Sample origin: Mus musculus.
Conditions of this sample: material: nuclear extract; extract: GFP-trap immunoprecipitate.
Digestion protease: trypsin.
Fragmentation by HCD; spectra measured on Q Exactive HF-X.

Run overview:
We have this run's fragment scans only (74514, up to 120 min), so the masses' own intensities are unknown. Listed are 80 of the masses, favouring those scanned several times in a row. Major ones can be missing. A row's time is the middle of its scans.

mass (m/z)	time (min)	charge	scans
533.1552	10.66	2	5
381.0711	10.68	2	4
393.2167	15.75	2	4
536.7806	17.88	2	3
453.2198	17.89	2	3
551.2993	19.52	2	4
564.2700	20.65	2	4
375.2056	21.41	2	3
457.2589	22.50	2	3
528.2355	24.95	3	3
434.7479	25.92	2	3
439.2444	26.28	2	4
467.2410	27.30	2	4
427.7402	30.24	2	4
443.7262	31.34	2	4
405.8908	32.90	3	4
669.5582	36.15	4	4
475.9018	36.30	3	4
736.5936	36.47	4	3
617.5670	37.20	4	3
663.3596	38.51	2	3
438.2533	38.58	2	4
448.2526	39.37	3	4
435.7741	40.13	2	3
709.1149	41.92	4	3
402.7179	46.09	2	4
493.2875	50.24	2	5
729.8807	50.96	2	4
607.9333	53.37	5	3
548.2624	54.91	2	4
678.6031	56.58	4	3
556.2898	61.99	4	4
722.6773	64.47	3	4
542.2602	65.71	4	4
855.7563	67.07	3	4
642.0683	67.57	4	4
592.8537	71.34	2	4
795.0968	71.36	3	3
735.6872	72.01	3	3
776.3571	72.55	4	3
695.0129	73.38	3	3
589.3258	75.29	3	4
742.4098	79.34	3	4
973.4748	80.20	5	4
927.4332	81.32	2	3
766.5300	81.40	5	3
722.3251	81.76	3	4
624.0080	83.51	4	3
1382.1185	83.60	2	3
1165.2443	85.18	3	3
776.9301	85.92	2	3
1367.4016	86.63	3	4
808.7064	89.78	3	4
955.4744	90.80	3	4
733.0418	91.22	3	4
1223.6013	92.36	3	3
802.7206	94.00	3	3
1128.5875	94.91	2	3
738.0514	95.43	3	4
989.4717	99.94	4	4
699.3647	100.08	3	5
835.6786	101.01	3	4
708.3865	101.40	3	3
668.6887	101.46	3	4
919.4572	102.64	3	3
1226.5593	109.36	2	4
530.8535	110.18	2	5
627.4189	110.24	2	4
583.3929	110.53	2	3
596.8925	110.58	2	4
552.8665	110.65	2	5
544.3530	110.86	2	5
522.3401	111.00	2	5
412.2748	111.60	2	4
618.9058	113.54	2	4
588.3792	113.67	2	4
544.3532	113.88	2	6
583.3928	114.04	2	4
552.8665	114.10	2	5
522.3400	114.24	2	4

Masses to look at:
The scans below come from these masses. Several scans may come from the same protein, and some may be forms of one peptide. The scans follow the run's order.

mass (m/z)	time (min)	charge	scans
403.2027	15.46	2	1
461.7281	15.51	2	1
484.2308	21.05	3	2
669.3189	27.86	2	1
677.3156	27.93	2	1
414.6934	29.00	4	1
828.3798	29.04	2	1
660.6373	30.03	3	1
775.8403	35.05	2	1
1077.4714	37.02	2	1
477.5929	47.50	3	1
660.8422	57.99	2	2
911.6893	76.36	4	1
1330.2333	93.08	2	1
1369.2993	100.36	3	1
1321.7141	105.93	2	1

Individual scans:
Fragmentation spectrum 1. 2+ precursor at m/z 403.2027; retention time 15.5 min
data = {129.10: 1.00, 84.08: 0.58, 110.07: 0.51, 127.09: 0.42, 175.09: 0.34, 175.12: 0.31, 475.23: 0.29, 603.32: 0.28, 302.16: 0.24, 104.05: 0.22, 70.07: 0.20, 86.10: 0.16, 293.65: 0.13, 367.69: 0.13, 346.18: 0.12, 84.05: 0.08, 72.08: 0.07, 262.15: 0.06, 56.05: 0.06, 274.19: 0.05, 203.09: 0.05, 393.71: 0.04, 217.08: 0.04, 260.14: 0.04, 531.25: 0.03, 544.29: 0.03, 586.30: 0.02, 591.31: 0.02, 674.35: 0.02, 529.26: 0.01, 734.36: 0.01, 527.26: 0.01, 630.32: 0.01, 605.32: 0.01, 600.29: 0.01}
Best match: AMKENGR - 99%
Peak labels:
84.08	imm. K-NH3
175.09	a2
175.12	y1
475.23	y4
603.32	y5
302.16	y5 2+
104.05	imm. M
293.65	y5-NH3 2+
367.69	y6 2+
346.18	y3
84.05	imm. E-H2O
203.09	b2
586.30	y5-NH3
734.36	y6

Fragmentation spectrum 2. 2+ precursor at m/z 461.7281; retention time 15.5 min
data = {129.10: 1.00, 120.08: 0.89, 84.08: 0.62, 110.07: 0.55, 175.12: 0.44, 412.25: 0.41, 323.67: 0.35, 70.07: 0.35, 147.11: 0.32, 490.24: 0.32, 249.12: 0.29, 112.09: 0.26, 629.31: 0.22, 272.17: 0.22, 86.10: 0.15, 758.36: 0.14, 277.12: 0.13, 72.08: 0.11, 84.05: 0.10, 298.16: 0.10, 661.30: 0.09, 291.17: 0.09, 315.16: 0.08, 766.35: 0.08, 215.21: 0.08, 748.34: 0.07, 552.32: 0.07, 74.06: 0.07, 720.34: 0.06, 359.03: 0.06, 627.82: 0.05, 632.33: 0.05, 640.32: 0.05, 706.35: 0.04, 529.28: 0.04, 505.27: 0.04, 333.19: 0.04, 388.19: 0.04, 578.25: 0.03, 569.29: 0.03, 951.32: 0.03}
Best match: FERGGNSR - 99%
Peak labels:
120.08	imm. F
175.12	y1
323.67	y6 2+
490.24	b4
249.12	a2
112.09	imm. R-NH3
629.31	y6-NH3
758.36	y7-NH3
277.12	b2
84.05	imm. E-H2O
661.30	b6
315.16	y6-NH3 2+
748.34	b7
720.34	a7
388.19	y7 2+

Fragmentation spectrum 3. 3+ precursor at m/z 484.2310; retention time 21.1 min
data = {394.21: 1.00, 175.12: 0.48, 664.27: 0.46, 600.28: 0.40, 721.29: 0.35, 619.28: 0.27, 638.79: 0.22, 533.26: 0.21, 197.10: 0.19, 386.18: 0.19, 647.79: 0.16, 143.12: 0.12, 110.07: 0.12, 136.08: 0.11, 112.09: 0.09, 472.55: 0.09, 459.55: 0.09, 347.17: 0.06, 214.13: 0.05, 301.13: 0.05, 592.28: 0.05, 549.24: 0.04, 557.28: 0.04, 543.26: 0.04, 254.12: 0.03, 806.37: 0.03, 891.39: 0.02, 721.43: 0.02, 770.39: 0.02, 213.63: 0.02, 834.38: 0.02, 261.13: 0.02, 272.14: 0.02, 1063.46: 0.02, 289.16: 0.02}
Best match: GRGDYDGIGGRGDR - 99%
Peak labels:
394.21	y8 2+
175.12	y1
664.27	b6
600.28	y6-NH3
721.29	b7
619.28	y12 2+
638.79	b13 2+
533.26	y10 2+
197.10	b2-NH3
386.18	b4
136.08	imm. Y
112.09	imm. R-NH3
347.17	y3
214.13	b2
549.24	b5
543.26	y5-NH3
254.12	b3-NH3
891.39	b9
770.39	y8-NH3
834.38	b8
272.14	y2-H2O

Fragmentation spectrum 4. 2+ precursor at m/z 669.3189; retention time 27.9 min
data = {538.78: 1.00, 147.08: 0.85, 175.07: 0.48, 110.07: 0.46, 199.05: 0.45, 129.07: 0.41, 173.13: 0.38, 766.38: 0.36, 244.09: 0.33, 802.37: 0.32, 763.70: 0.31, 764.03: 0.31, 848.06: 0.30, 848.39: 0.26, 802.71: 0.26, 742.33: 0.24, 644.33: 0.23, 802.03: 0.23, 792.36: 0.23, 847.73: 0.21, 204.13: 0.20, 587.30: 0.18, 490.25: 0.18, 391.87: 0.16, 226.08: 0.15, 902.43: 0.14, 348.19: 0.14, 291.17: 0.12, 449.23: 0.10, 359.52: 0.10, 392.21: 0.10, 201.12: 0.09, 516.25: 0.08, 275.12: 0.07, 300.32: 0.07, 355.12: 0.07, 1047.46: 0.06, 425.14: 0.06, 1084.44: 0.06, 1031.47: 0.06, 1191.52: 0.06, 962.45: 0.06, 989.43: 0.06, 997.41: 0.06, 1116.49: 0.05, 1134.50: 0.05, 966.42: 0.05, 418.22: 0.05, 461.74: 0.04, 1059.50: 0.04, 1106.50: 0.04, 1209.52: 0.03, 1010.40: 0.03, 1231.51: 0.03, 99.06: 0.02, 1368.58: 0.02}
Best match: RDLMACAQTGSGK - 90%
Peak labels:
204.13	y2
587.30	b5
348.19	y4
291.17	y3
449.23	y5
516.25	b4
1047.46	b10
1191.52	b12
1116.49	b11-H2O
1134.50	b11
1106.50	a11

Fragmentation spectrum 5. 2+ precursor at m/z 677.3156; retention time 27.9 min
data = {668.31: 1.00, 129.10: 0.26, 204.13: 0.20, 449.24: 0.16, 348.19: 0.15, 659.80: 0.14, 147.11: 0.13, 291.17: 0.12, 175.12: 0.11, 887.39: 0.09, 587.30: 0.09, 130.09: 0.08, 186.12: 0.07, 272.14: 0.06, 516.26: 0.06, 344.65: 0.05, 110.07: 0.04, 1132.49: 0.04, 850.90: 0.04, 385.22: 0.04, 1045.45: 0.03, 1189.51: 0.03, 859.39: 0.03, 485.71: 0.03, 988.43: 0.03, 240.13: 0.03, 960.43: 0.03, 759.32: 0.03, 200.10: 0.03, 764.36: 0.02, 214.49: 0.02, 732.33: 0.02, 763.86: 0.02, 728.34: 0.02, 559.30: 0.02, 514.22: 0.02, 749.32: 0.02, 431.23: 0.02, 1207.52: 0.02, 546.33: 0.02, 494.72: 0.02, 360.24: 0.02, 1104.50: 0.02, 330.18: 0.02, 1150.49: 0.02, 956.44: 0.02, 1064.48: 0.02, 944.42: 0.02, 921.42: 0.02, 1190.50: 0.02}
Relative to scan 4, the neutral mass is about 15.99 Da heavier. Recurring here: that scan's y2, y3, y4 and y5. Shifted by that mass: that scan's b11 to 1150.49, b12 to 1207.52.
Best match: RDLM(ox)ACAQTGSGK - 99%
Peak labels:
668.31	precursor-H2O 2+
129.10	y1-H2O
204.13	y2
449.24	y5
348.19	y4
147.11	y1
291.17	y3
887.39	b8-H2O
130.09	y1-NH3
186.12	y2-H2O
272.14	b2
344.65	b6-H2O 2+
1132.49	b11-H2O
385.22	b3
1045.45	b10-H2O
1189.51	b12-H2O
988.43	b9-H2O
759.32	b7-H2O
200.10	AQ internal
431.23	y5-H2O
1207.52	b12
494.72	b9-H2O 2+
330.18	y4-H2O
1150.49	b11
1190.50	b12-NH3

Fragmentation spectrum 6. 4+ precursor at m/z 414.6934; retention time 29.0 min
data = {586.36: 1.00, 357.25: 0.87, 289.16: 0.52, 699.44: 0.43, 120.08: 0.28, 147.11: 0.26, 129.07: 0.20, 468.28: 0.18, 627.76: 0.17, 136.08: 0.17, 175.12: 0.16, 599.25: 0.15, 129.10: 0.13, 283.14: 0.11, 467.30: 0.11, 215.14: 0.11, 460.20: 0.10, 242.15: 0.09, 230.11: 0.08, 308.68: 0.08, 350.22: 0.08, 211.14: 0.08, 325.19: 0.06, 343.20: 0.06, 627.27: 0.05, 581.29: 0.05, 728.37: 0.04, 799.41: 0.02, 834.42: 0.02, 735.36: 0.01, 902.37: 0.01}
Best match: FDDRGRGDYDGIGGR - 90%
Peak labels:
289.16	y3
120.08	imm. F
627.76	b11 2+
136.08	imm. Y
175.12	y1
599.25	b10 2+
460.20	b8 2+
902.37	b8-NH3
Looks chimeric with: GAITQPLK [z=2] - b2 129.07, y1 147.11, b3 242.15, b4 343.20, y3 357.25, y5 586.36, y6 699.44

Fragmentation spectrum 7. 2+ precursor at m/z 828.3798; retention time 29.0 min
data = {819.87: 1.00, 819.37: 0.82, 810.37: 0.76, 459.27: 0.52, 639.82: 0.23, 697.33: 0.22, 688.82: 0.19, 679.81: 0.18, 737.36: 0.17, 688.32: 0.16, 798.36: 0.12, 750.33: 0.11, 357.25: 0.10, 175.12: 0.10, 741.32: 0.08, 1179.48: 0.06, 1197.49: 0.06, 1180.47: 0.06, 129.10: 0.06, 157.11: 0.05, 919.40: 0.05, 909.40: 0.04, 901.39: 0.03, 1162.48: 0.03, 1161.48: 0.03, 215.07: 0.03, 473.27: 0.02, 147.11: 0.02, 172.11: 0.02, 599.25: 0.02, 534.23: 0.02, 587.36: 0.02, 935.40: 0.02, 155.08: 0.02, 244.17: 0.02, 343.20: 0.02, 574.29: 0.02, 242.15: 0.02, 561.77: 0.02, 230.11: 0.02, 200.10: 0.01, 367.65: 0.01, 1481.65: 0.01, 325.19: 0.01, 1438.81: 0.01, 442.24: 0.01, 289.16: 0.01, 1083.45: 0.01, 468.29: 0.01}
Same neutral mass as scan 6, at another charge and at about the same time. Shared peaks include scan 6's b10 2+, y1 and y3.
Best match: FDDRGRGDYDGIGGR - 99%
Peak labels:
819.87	precursor-NH3 2+
819.37	precursor-H2O 2+
459.27	y5
639.82	y12 2+
697.33	y13 2+
688.82	y13-NH3 2+
737.36	y7
688.32	y13-H2O 2+
175.12	y1
741.32	b14 2+
1179.48	b10-H2O
1197.49	b10
1180.47	b10-NH3
157.11	y1-H2O
919.40	b8
909.40	y9
901.39	b8-H2O
599.25	b10 2+
534.23	b4
574.29	y6
561.77	y11 2+
1481.65	b14
442.24	y5-NH3
289.16	y3

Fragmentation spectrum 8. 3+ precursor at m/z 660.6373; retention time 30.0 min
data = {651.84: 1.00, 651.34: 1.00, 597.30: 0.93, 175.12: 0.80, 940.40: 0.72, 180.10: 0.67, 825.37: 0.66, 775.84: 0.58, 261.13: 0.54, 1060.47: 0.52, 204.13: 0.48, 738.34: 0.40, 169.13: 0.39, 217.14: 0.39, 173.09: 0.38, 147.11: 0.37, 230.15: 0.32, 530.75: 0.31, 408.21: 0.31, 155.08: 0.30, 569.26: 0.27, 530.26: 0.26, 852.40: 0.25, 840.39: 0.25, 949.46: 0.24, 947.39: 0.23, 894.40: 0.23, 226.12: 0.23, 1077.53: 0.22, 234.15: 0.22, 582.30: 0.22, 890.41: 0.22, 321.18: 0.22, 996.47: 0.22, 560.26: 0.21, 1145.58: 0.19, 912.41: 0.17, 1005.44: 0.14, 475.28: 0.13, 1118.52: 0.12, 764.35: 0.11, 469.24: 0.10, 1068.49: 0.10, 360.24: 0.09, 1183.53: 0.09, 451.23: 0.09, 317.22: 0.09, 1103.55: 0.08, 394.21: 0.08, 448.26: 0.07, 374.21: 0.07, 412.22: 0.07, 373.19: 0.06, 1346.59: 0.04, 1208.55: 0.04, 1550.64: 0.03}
Best match: EATKGFYDKDSSGWSSSK - 99%
Peak labels:
940.40	y9
825.37	y8
775.84	y14 2+
738.34	y7
173.09	a2
147.11	y1
408.21	y4
569.26	b10-H2O 2+
894.40	b8-H2O
234.15	y2
890.41	y16 2+
321.18	y3
560.26	y15 3+
912.41	b8
469.24	b5-H2O
1068.49	y10
1183.53	y11
412.22	b4-H2O
1346.59	y12

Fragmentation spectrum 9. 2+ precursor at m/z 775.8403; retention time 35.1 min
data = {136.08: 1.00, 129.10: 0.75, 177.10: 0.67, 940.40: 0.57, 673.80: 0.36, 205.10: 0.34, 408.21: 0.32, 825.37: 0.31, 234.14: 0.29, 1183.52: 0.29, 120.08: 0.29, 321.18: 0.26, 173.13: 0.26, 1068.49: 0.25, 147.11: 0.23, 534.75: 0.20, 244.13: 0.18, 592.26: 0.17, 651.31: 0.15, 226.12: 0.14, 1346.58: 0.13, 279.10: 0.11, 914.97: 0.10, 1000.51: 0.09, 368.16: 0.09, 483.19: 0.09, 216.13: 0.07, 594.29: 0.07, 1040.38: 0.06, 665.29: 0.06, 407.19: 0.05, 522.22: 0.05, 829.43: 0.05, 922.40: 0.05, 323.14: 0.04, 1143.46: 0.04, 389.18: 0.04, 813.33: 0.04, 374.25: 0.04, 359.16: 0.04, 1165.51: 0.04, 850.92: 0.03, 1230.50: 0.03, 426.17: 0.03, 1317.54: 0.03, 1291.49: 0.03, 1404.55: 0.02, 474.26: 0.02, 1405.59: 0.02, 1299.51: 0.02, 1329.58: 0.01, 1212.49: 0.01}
Relative to scan 8, the neutral mass is about 429.22 Da lighter. The peaks in common include that scan's y2, y3, y4, y8, y9, y10, y11 and y12. Moved by the same mass: scan 8's b8 to 483.19 (b4 here).
Best match: GFYDKDSSGWSSSK - 99%
Peak labels:
136.08	imm. Y
129.10	y1-H2O
177.10	a2
940.40	y9
673.80	y12 2+
205.10	b2
408.21	y4
825.37	y8
234.14	y2
1183.52	y11
120.08	imm. F
321.18	y3
1068.49	y10
147.11	y1
534.75	y10 2+
244.13	DK internal
592.26	y11 2+
651.31	y6
1346.58	y12
279.10	YD internal
368.16	b3
483.19	b4
216.13	y2-H2O
594.29	y5
407.19	YDK internal
522.22	YDKD internal
359.16	DKD internal
1165.51	y11-H2O
1230.50	b11
426.17	FYD internal
1317.54	b12
1212.49	b11-H2O

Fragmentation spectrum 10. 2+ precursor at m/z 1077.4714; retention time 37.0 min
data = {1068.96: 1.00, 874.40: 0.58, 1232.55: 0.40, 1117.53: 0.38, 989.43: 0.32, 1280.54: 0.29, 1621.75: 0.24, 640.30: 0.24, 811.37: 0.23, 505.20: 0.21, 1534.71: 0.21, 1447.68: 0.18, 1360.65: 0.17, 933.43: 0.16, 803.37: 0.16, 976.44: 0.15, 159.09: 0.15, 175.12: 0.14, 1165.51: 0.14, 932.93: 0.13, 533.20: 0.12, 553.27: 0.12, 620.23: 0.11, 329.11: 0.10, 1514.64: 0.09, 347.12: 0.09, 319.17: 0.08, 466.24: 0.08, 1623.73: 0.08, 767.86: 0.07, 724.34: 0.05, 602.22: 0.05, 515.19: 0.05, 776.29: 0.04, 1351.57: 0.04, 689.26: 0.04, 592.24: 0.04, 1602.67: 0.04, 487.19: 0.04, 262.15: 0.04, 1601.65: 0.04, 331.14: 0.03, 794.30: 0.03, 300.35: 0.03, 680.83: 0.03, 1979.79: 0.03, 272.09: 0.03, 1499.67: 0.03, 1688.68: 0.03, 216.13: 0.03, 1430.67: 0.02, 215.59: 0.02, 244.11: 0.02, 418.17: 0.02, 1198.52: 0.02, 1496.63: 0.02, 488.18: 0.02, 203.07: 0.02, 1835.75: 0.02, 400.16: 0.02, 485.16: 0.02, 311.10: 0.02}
Best match: DSSGWSSSKDKDAYSSFGSR - 99%
Peak labels:
1068.96	precursor-NH3 2+
874.40	y8
1232.55	y11
1117.53	y10
989.43	y9
1280.54	b12
1621.75	y15
640.30	y6
811.37	y15 2+
505.20	a5
1534.71	y14
1447.68	y13
1360.65	y12
933.43	y17 2+ M+1
803.37	y7
976.44	y18 2+
159.09	imm. W
175.12	y1
1165.51	b11
932.93	y17 2+
533.20	b5
553.27	y5
620.23	b6
329.11	b4-H2O
1514.64	b14
347.12	b4
319.17	y3
466.24	y4
767.86	y14 2+
724.34	y13 2+
602.22	b6-H2O
515.19	b5-H2O
776.29	b8-H2O
1351.57	b13
689.26	b7-H2O
592.24	a6
1602.67	b15 M+1
262.15	y2
1601.65	b15
331.14	SGW internal
794.30	b8
680.83	y12 2+
272.09	b3-H2O
216.13	SK internal
244.11	GW internal
418.17	SSGW internal
1496.63	b14-H2O
203.07	b2

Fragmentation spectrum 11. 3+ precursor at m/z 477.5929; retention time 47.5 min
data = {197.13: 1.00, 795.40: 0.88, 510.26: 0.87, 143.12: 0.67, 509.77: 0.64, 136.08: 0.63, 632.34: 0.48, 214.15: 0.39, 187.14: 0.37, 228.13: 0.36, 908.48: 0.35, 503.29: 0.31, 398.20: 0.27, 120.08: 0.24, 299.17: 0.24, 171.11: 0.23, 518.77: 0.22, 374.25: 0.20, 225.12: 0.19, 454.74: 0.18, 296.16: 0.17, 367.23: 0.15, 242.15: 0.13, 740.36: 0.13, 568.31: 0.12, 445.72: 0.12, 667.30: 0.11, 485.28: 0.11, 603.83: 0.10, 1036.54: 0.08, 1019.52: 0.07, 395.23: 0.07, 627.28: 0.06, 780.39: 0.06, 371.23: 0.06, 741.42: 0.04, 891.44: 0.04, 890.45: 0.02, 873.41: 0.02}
Best match: (pyro)-ELAVQIYEEARK - 75%
Peak labels:
197.13	a2
795.40	y6
510.26	y8-NH3 2+
143.12	AV-CO internal
509.77	y8-H2O 2+
136.08	imm. Y
632.34	y5
214.15	QI-CO internal
228.13	VQ internal
908.48	y7
503.29	y4
398.20	y6 2+
299.17	AVQ internal
171.11	AV internal
518.77	y8 2+
374.25	y3
225.12	b2
454.74	y7 2+
296.16	b3
367.23	a4
242.15	QI internal
568.31	y9 2+
485.28	y4-H2O
603.83	y10 2+
1036.54	y8
1019.52	y8-NH3
395.23	b4

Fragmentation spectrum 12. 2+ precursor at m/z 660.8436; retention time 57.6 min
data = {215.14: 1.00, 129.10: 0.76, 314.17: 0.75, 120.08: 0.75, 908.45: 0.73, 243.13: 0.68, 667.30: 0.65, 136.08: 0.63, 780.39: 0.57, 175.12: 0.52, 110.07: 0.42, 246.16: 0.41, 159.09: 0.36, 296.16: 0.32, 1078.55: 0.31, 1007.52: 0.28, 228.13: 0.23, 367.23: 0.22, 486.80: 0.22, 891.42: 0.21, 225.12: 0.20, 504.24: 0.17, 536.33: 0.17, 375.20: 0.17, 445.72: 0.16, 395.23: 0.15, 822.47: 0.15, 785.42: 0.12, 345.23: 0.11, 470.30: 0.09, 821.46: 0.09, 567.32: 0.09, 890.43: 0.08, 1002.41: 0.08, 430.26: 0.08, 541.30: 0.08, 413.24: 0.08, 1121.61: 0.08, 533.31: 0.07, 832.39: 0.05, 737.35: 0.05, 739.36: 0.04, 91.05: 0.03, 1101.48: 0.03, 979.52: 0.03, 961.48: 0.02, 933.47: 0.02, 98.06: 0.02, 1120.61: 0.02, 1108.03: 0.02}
Best match: ELAVQIYEEAR - 99%
Peak labels:
215.14	a2
314.17	b3
908.45	y7
243.13	b2
667.30	y5
136.08	imm. Y
780.39	y6
175.12	y1
246.16	y2
296.16	b3-H2O
1078.55	y9
1007.52	y8
228.13	VQ internal
891.42	y7-NH3
225.12	b2-H2O
504.24	y4
375.20	y3
445.72	y7-H2O 2+
395.23	b4-H2O
890.43	y7-H2O
541.30	b5
413.24	b4

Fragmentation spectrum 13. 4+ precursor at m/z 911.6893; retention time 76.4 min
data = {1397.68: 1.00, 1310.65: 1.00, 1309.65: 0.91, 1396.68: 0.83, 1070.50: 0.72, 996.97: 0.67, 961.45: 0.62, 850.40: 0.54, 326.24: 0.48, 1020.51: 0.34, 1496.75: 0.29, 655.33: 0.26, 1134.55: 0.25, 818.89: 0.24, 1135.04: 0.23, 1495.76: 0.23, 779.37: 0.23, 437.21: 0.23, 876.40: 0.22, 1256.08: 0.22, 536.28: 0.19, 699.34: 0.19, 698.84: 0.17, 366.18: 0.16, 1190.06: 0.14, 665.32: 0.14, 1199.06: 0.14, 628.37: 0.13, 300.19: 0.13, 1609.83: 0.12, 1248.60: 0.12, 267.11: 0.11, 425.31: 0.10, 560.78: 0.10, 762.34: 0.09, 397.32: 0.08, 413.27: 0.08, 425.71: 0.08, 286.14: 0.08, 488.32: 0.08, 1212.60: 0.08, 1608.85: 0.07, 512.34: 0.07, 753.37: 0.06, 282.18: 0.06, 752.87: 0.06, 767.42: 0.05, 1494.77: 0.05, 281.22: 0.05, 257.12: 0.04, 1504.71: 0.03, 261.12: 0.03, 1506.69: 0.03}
Best match: (ac)-SHVAVENALGLDQQFAGLDLNSSDNQSGGSTASRR - 99%
Peak labels:
1397.68	y27 2+
1070.50	y21 2+
996.97	y20 2+
961.45	y19 2+
850.40	b8
1020.51	b10
818.89	y16 2+
779.37	b7
437.21	b4
876.40	y17 2+
1256.08	y24 2+
536.28	b5
366.18	b3
1190.06	y23-NH3 2+
665.32	b6
267.11	b2
560.78	y11 2+
762.34	y15 2+
425.71	b8 2+
286.14	GLD internal
753.37	b14 2+ M+1
752.87	b14 2+
257.12	QQ internal

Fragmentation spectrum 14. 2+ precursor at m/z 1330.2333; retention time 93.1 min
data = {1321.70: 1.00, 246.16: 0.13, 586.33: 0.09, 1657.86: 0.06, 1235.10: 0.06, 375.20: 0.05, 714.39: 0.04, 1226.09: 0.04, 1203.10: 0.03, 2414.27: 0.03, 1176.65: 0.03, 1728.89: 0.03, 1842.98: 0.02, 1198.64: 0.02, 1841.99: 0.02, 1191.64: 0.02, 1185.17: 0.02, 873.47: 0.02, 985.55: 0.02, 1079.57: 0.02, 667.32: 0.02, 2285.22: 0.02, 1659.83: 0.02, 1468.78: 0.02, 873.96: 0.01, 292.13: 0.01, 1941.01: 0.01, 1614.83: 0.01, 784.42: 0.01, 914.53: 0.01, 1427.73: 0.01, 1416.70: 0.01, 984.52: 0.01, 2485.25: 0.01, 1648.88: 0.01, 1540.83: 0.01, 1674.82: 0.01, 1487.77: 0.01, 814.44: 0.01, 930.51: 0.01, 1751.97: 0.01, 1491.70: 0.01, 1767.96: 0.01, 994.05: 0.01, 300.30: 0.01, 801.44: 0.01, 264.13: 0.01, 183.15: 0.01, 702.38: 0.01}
Relative to scan 12, this peptide measures about 1338.78 Da heavier. Recurring here: scan 12's y2, y3 and y5.
Best match: QYPISLVLAPTRELAVQIYEEAR - 90%
Peak labels:
1321.70	precursor-NH3 2+
246.16	y2
1657.86	y14-NH3
375.20	y3
2414.27	b21
1728.89	y15-NH3
1198.64	b21-H2O 2+
1841.99	y16-NH3
1191.64	y10
873.47	y15 2+
985.55	b9
667.32	y5
2285.22	b20
292.13	b2
1941.01	y17-NH3
784.42	b7-NH3
914.53	b8
801.44	b7
264.13	a2
702.38	b6

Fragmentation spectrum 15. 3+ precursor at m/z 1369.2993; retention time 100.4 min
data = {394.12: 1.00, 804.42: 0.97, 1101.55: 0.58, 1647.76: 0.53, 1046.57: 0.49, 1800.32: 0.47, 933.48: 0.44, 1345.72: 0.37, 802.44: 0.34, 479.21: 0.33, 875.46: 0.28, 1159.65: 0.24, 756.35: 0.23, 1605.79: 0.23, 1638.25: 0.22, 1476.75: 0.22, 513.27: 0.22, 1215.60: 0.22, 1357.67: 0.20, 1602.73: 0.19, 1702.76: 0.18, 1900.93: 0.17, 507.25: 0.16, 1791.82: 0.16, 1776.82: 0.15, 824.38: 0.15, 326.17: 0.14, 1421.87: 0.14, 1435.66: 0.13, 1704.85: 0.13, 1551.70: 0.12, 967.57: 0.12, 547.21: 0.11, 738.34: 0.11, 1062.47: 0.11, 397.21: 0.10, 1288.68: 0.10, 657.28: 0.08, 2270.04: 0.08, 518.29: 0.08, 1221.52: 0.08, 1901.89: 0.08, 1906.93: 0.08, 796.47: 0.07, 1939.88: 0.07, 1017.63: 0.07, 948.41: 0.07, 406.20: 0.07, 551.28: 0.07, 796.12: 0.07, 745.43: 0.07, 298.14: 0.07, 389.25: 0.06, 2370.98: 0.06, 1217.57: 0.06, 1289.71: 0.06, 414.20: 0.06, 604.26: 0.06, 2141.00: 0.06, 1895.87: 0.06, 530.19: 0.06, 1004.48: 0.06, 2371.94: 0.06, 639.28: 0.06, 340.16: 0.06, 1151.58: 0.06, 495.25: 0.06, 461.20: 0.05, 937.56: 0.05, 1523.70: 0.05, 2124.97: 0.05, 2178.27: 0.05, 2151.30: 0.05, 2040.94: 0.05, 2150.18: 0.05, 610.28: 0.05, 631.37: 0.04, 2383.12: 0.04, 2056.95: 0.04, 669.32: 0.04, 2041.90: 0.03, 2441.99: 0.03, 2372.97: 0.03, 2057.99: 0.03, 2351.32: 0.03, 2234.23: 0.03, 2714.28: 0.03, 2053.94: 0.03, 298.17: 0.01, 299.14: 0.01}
Best match: YDDIPVEATGNNCPPHIESFSDVEMGEIIMGNIELTR - 99%
Peak labels:
394.12	b3
1046.57	y9
1800.32	y33 2+
933.48	y8
1345.72	y12
802.44	y7
1159.65	y10
1605.79	y14
1476.75	y13
1357.67	y24 2+
1791.82	y33-NH3 2+
326.17	DIP internal
1704.85	y15
1551.70	y28 2+
397.21	PVEA internal
1288.68	y11
2270.04	y20
518.29	y4
1906.93	y17
745.43	y6
389.25	y3
414.20	GNIE internal
604.26	b5
2141.00	y19
631.37	y5
2383.12	y21
2714.28	y24

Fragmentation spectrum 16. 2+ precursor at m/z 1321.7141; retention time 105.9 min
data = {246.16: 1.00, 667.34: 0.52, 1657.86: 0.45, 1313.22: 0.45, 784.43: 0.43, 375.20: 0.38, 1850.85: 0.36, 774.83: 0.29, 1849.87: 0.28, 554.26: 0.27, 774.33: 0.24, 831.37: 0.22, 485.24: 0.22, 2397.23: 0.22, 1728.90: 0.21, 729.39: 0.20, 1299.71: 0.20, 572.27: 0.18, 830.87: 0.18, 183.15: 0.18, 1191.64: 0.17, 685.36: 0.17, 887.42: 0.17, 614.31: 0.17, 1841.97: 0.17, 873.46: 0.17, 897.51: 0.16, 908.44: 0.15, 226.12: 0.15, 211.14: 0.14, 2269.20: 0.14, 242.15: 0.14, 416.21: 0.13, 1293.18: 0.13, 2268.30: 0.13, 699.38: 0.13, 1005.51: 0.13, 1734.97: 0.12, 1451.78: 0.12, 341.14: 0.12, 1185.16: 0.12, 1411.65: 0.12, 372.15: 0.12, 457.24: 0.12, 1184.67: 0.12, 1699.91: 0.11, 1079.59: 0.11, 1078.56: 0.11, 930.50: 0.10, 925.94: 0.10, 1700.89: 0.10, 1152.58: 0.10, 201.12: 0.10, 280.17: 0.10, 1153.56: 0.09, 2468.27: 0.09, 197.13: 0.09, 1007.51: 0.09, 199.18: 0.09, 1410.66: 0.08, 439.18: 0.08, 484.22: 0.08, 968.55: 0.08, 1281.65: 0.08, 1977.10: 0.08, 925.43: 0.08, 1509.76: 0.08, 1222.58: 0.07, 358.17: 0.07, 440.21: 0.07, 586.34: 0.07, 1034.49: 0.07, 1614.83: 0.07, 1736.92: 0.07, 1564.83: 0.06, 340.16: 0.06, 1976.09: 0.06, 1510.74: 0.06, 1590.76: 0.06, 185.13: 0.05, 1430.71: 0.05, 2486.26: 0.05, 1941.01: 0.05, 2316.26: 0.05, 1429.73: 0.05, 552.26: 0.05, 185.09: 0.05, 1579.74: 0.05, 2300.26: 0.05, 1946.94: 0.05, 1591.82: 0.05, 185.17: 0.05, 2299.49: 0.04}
Compared with scan 14, this peptide measures about 17.04 Da lighter. Recurring here: scan 14's y2, y3, y10 and y15 2+. Moved by the same mass: that scan's b6 to 685.36, b21 to 2397.23.
Best match: (pyro)-QYPISLVLAPTRELAVQIYEEAR - 99%
Peak labels:
246.16	y2
667.34	b6-H2O
1657.86	y14-NH3
1313.22	precursor-NH3 2+
784.43	b7
375.20	y3
554.26	b5-H2O
485.24	b4
2397.23	b21
1728.90	y15-NH3
572.27	b5
183.15	PI-CO internal
1191.64	y10
685.36	b6
1841.97	y16-NH3
873.46	y15 2+
897.51	b8
908.44	y7
211.14	PI internal
242.15	QI internal
1734.97	b16
1451.78	b13
372.15	b3
457.24	a4
1184.67	y21 2+
1079.59	y19 2+
1078.56	y9
201.12	IS internal
2468.27	b22
1007.51	y8
968.55	b9
1977.10	b18 M+1
358.17	y3-NH3
1976.09	b18
185.13	LA internal
1941.01	y17-NH3

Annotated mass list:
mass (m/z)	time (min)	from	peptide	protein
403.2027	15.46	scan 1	AMKENGR	Ddx3x (or a close relative)
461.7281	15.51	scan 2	FERGGNSR	Ddx3x (or a close relative)
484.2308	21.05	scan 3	GRGDYDGIGGRGDR	Ddx3x
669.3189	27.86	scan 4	RDLMACAQTGSGK	Ddx3x (or a close relative)
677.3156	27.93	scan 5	RDLM(ox)ACAQTGSGK	Ddx3x (or a close relative)
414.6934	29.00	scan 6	FDDRGRGDYDGIGGR	Ddx3x
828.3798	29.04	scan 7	FDDRGRGDYDGIGGR	Ddx3x
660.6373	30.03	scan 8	EATKGFYDKDSSGWSSSK	Ddx3x
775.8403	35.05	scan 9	GFYDKDSSGWSSSK	Ddx3x
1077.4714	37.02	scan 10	DSSGWSSSKDKDAYSSFGSR	Ddx3x
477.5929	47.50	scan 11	(pyro)-ELAVQIYEEARK (uncertain)	Ddx3x (or a close relative), if the peptide is right
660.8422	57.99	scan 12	ELAVQIYEEAR	Ddx3x (or a close relative)
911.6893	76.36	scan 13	(ac)-SHVAVENALGLDQQFAGLDLNSSDNQSGGSTASRR	a variant or close relative of Ddx3x
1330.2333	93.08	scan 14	QYPISLVLAPTRELAVQIYEEAR	Ddx3x (or a close relative)
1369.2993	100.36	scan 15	YDDIPVEATGNNCPPHIESFSDVEMGEIIMGNIELTR	Ddx3x (or a close relative)
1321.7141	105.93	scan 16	(pyro)-QYPISLVLAPTRELAVQIYEEAR	Ddx3x (or a close relative)

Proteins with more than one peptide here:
- Scans 1, 2, 3, 4, 5, 6, 7, 8, 9, 10, 12, 13, 14, 15 and 16: 12 peptides of ATP-dependent RNA helicase DDX3X (Ddx3x, Q62167) or of its close relatives. Scan 11 may belong here too.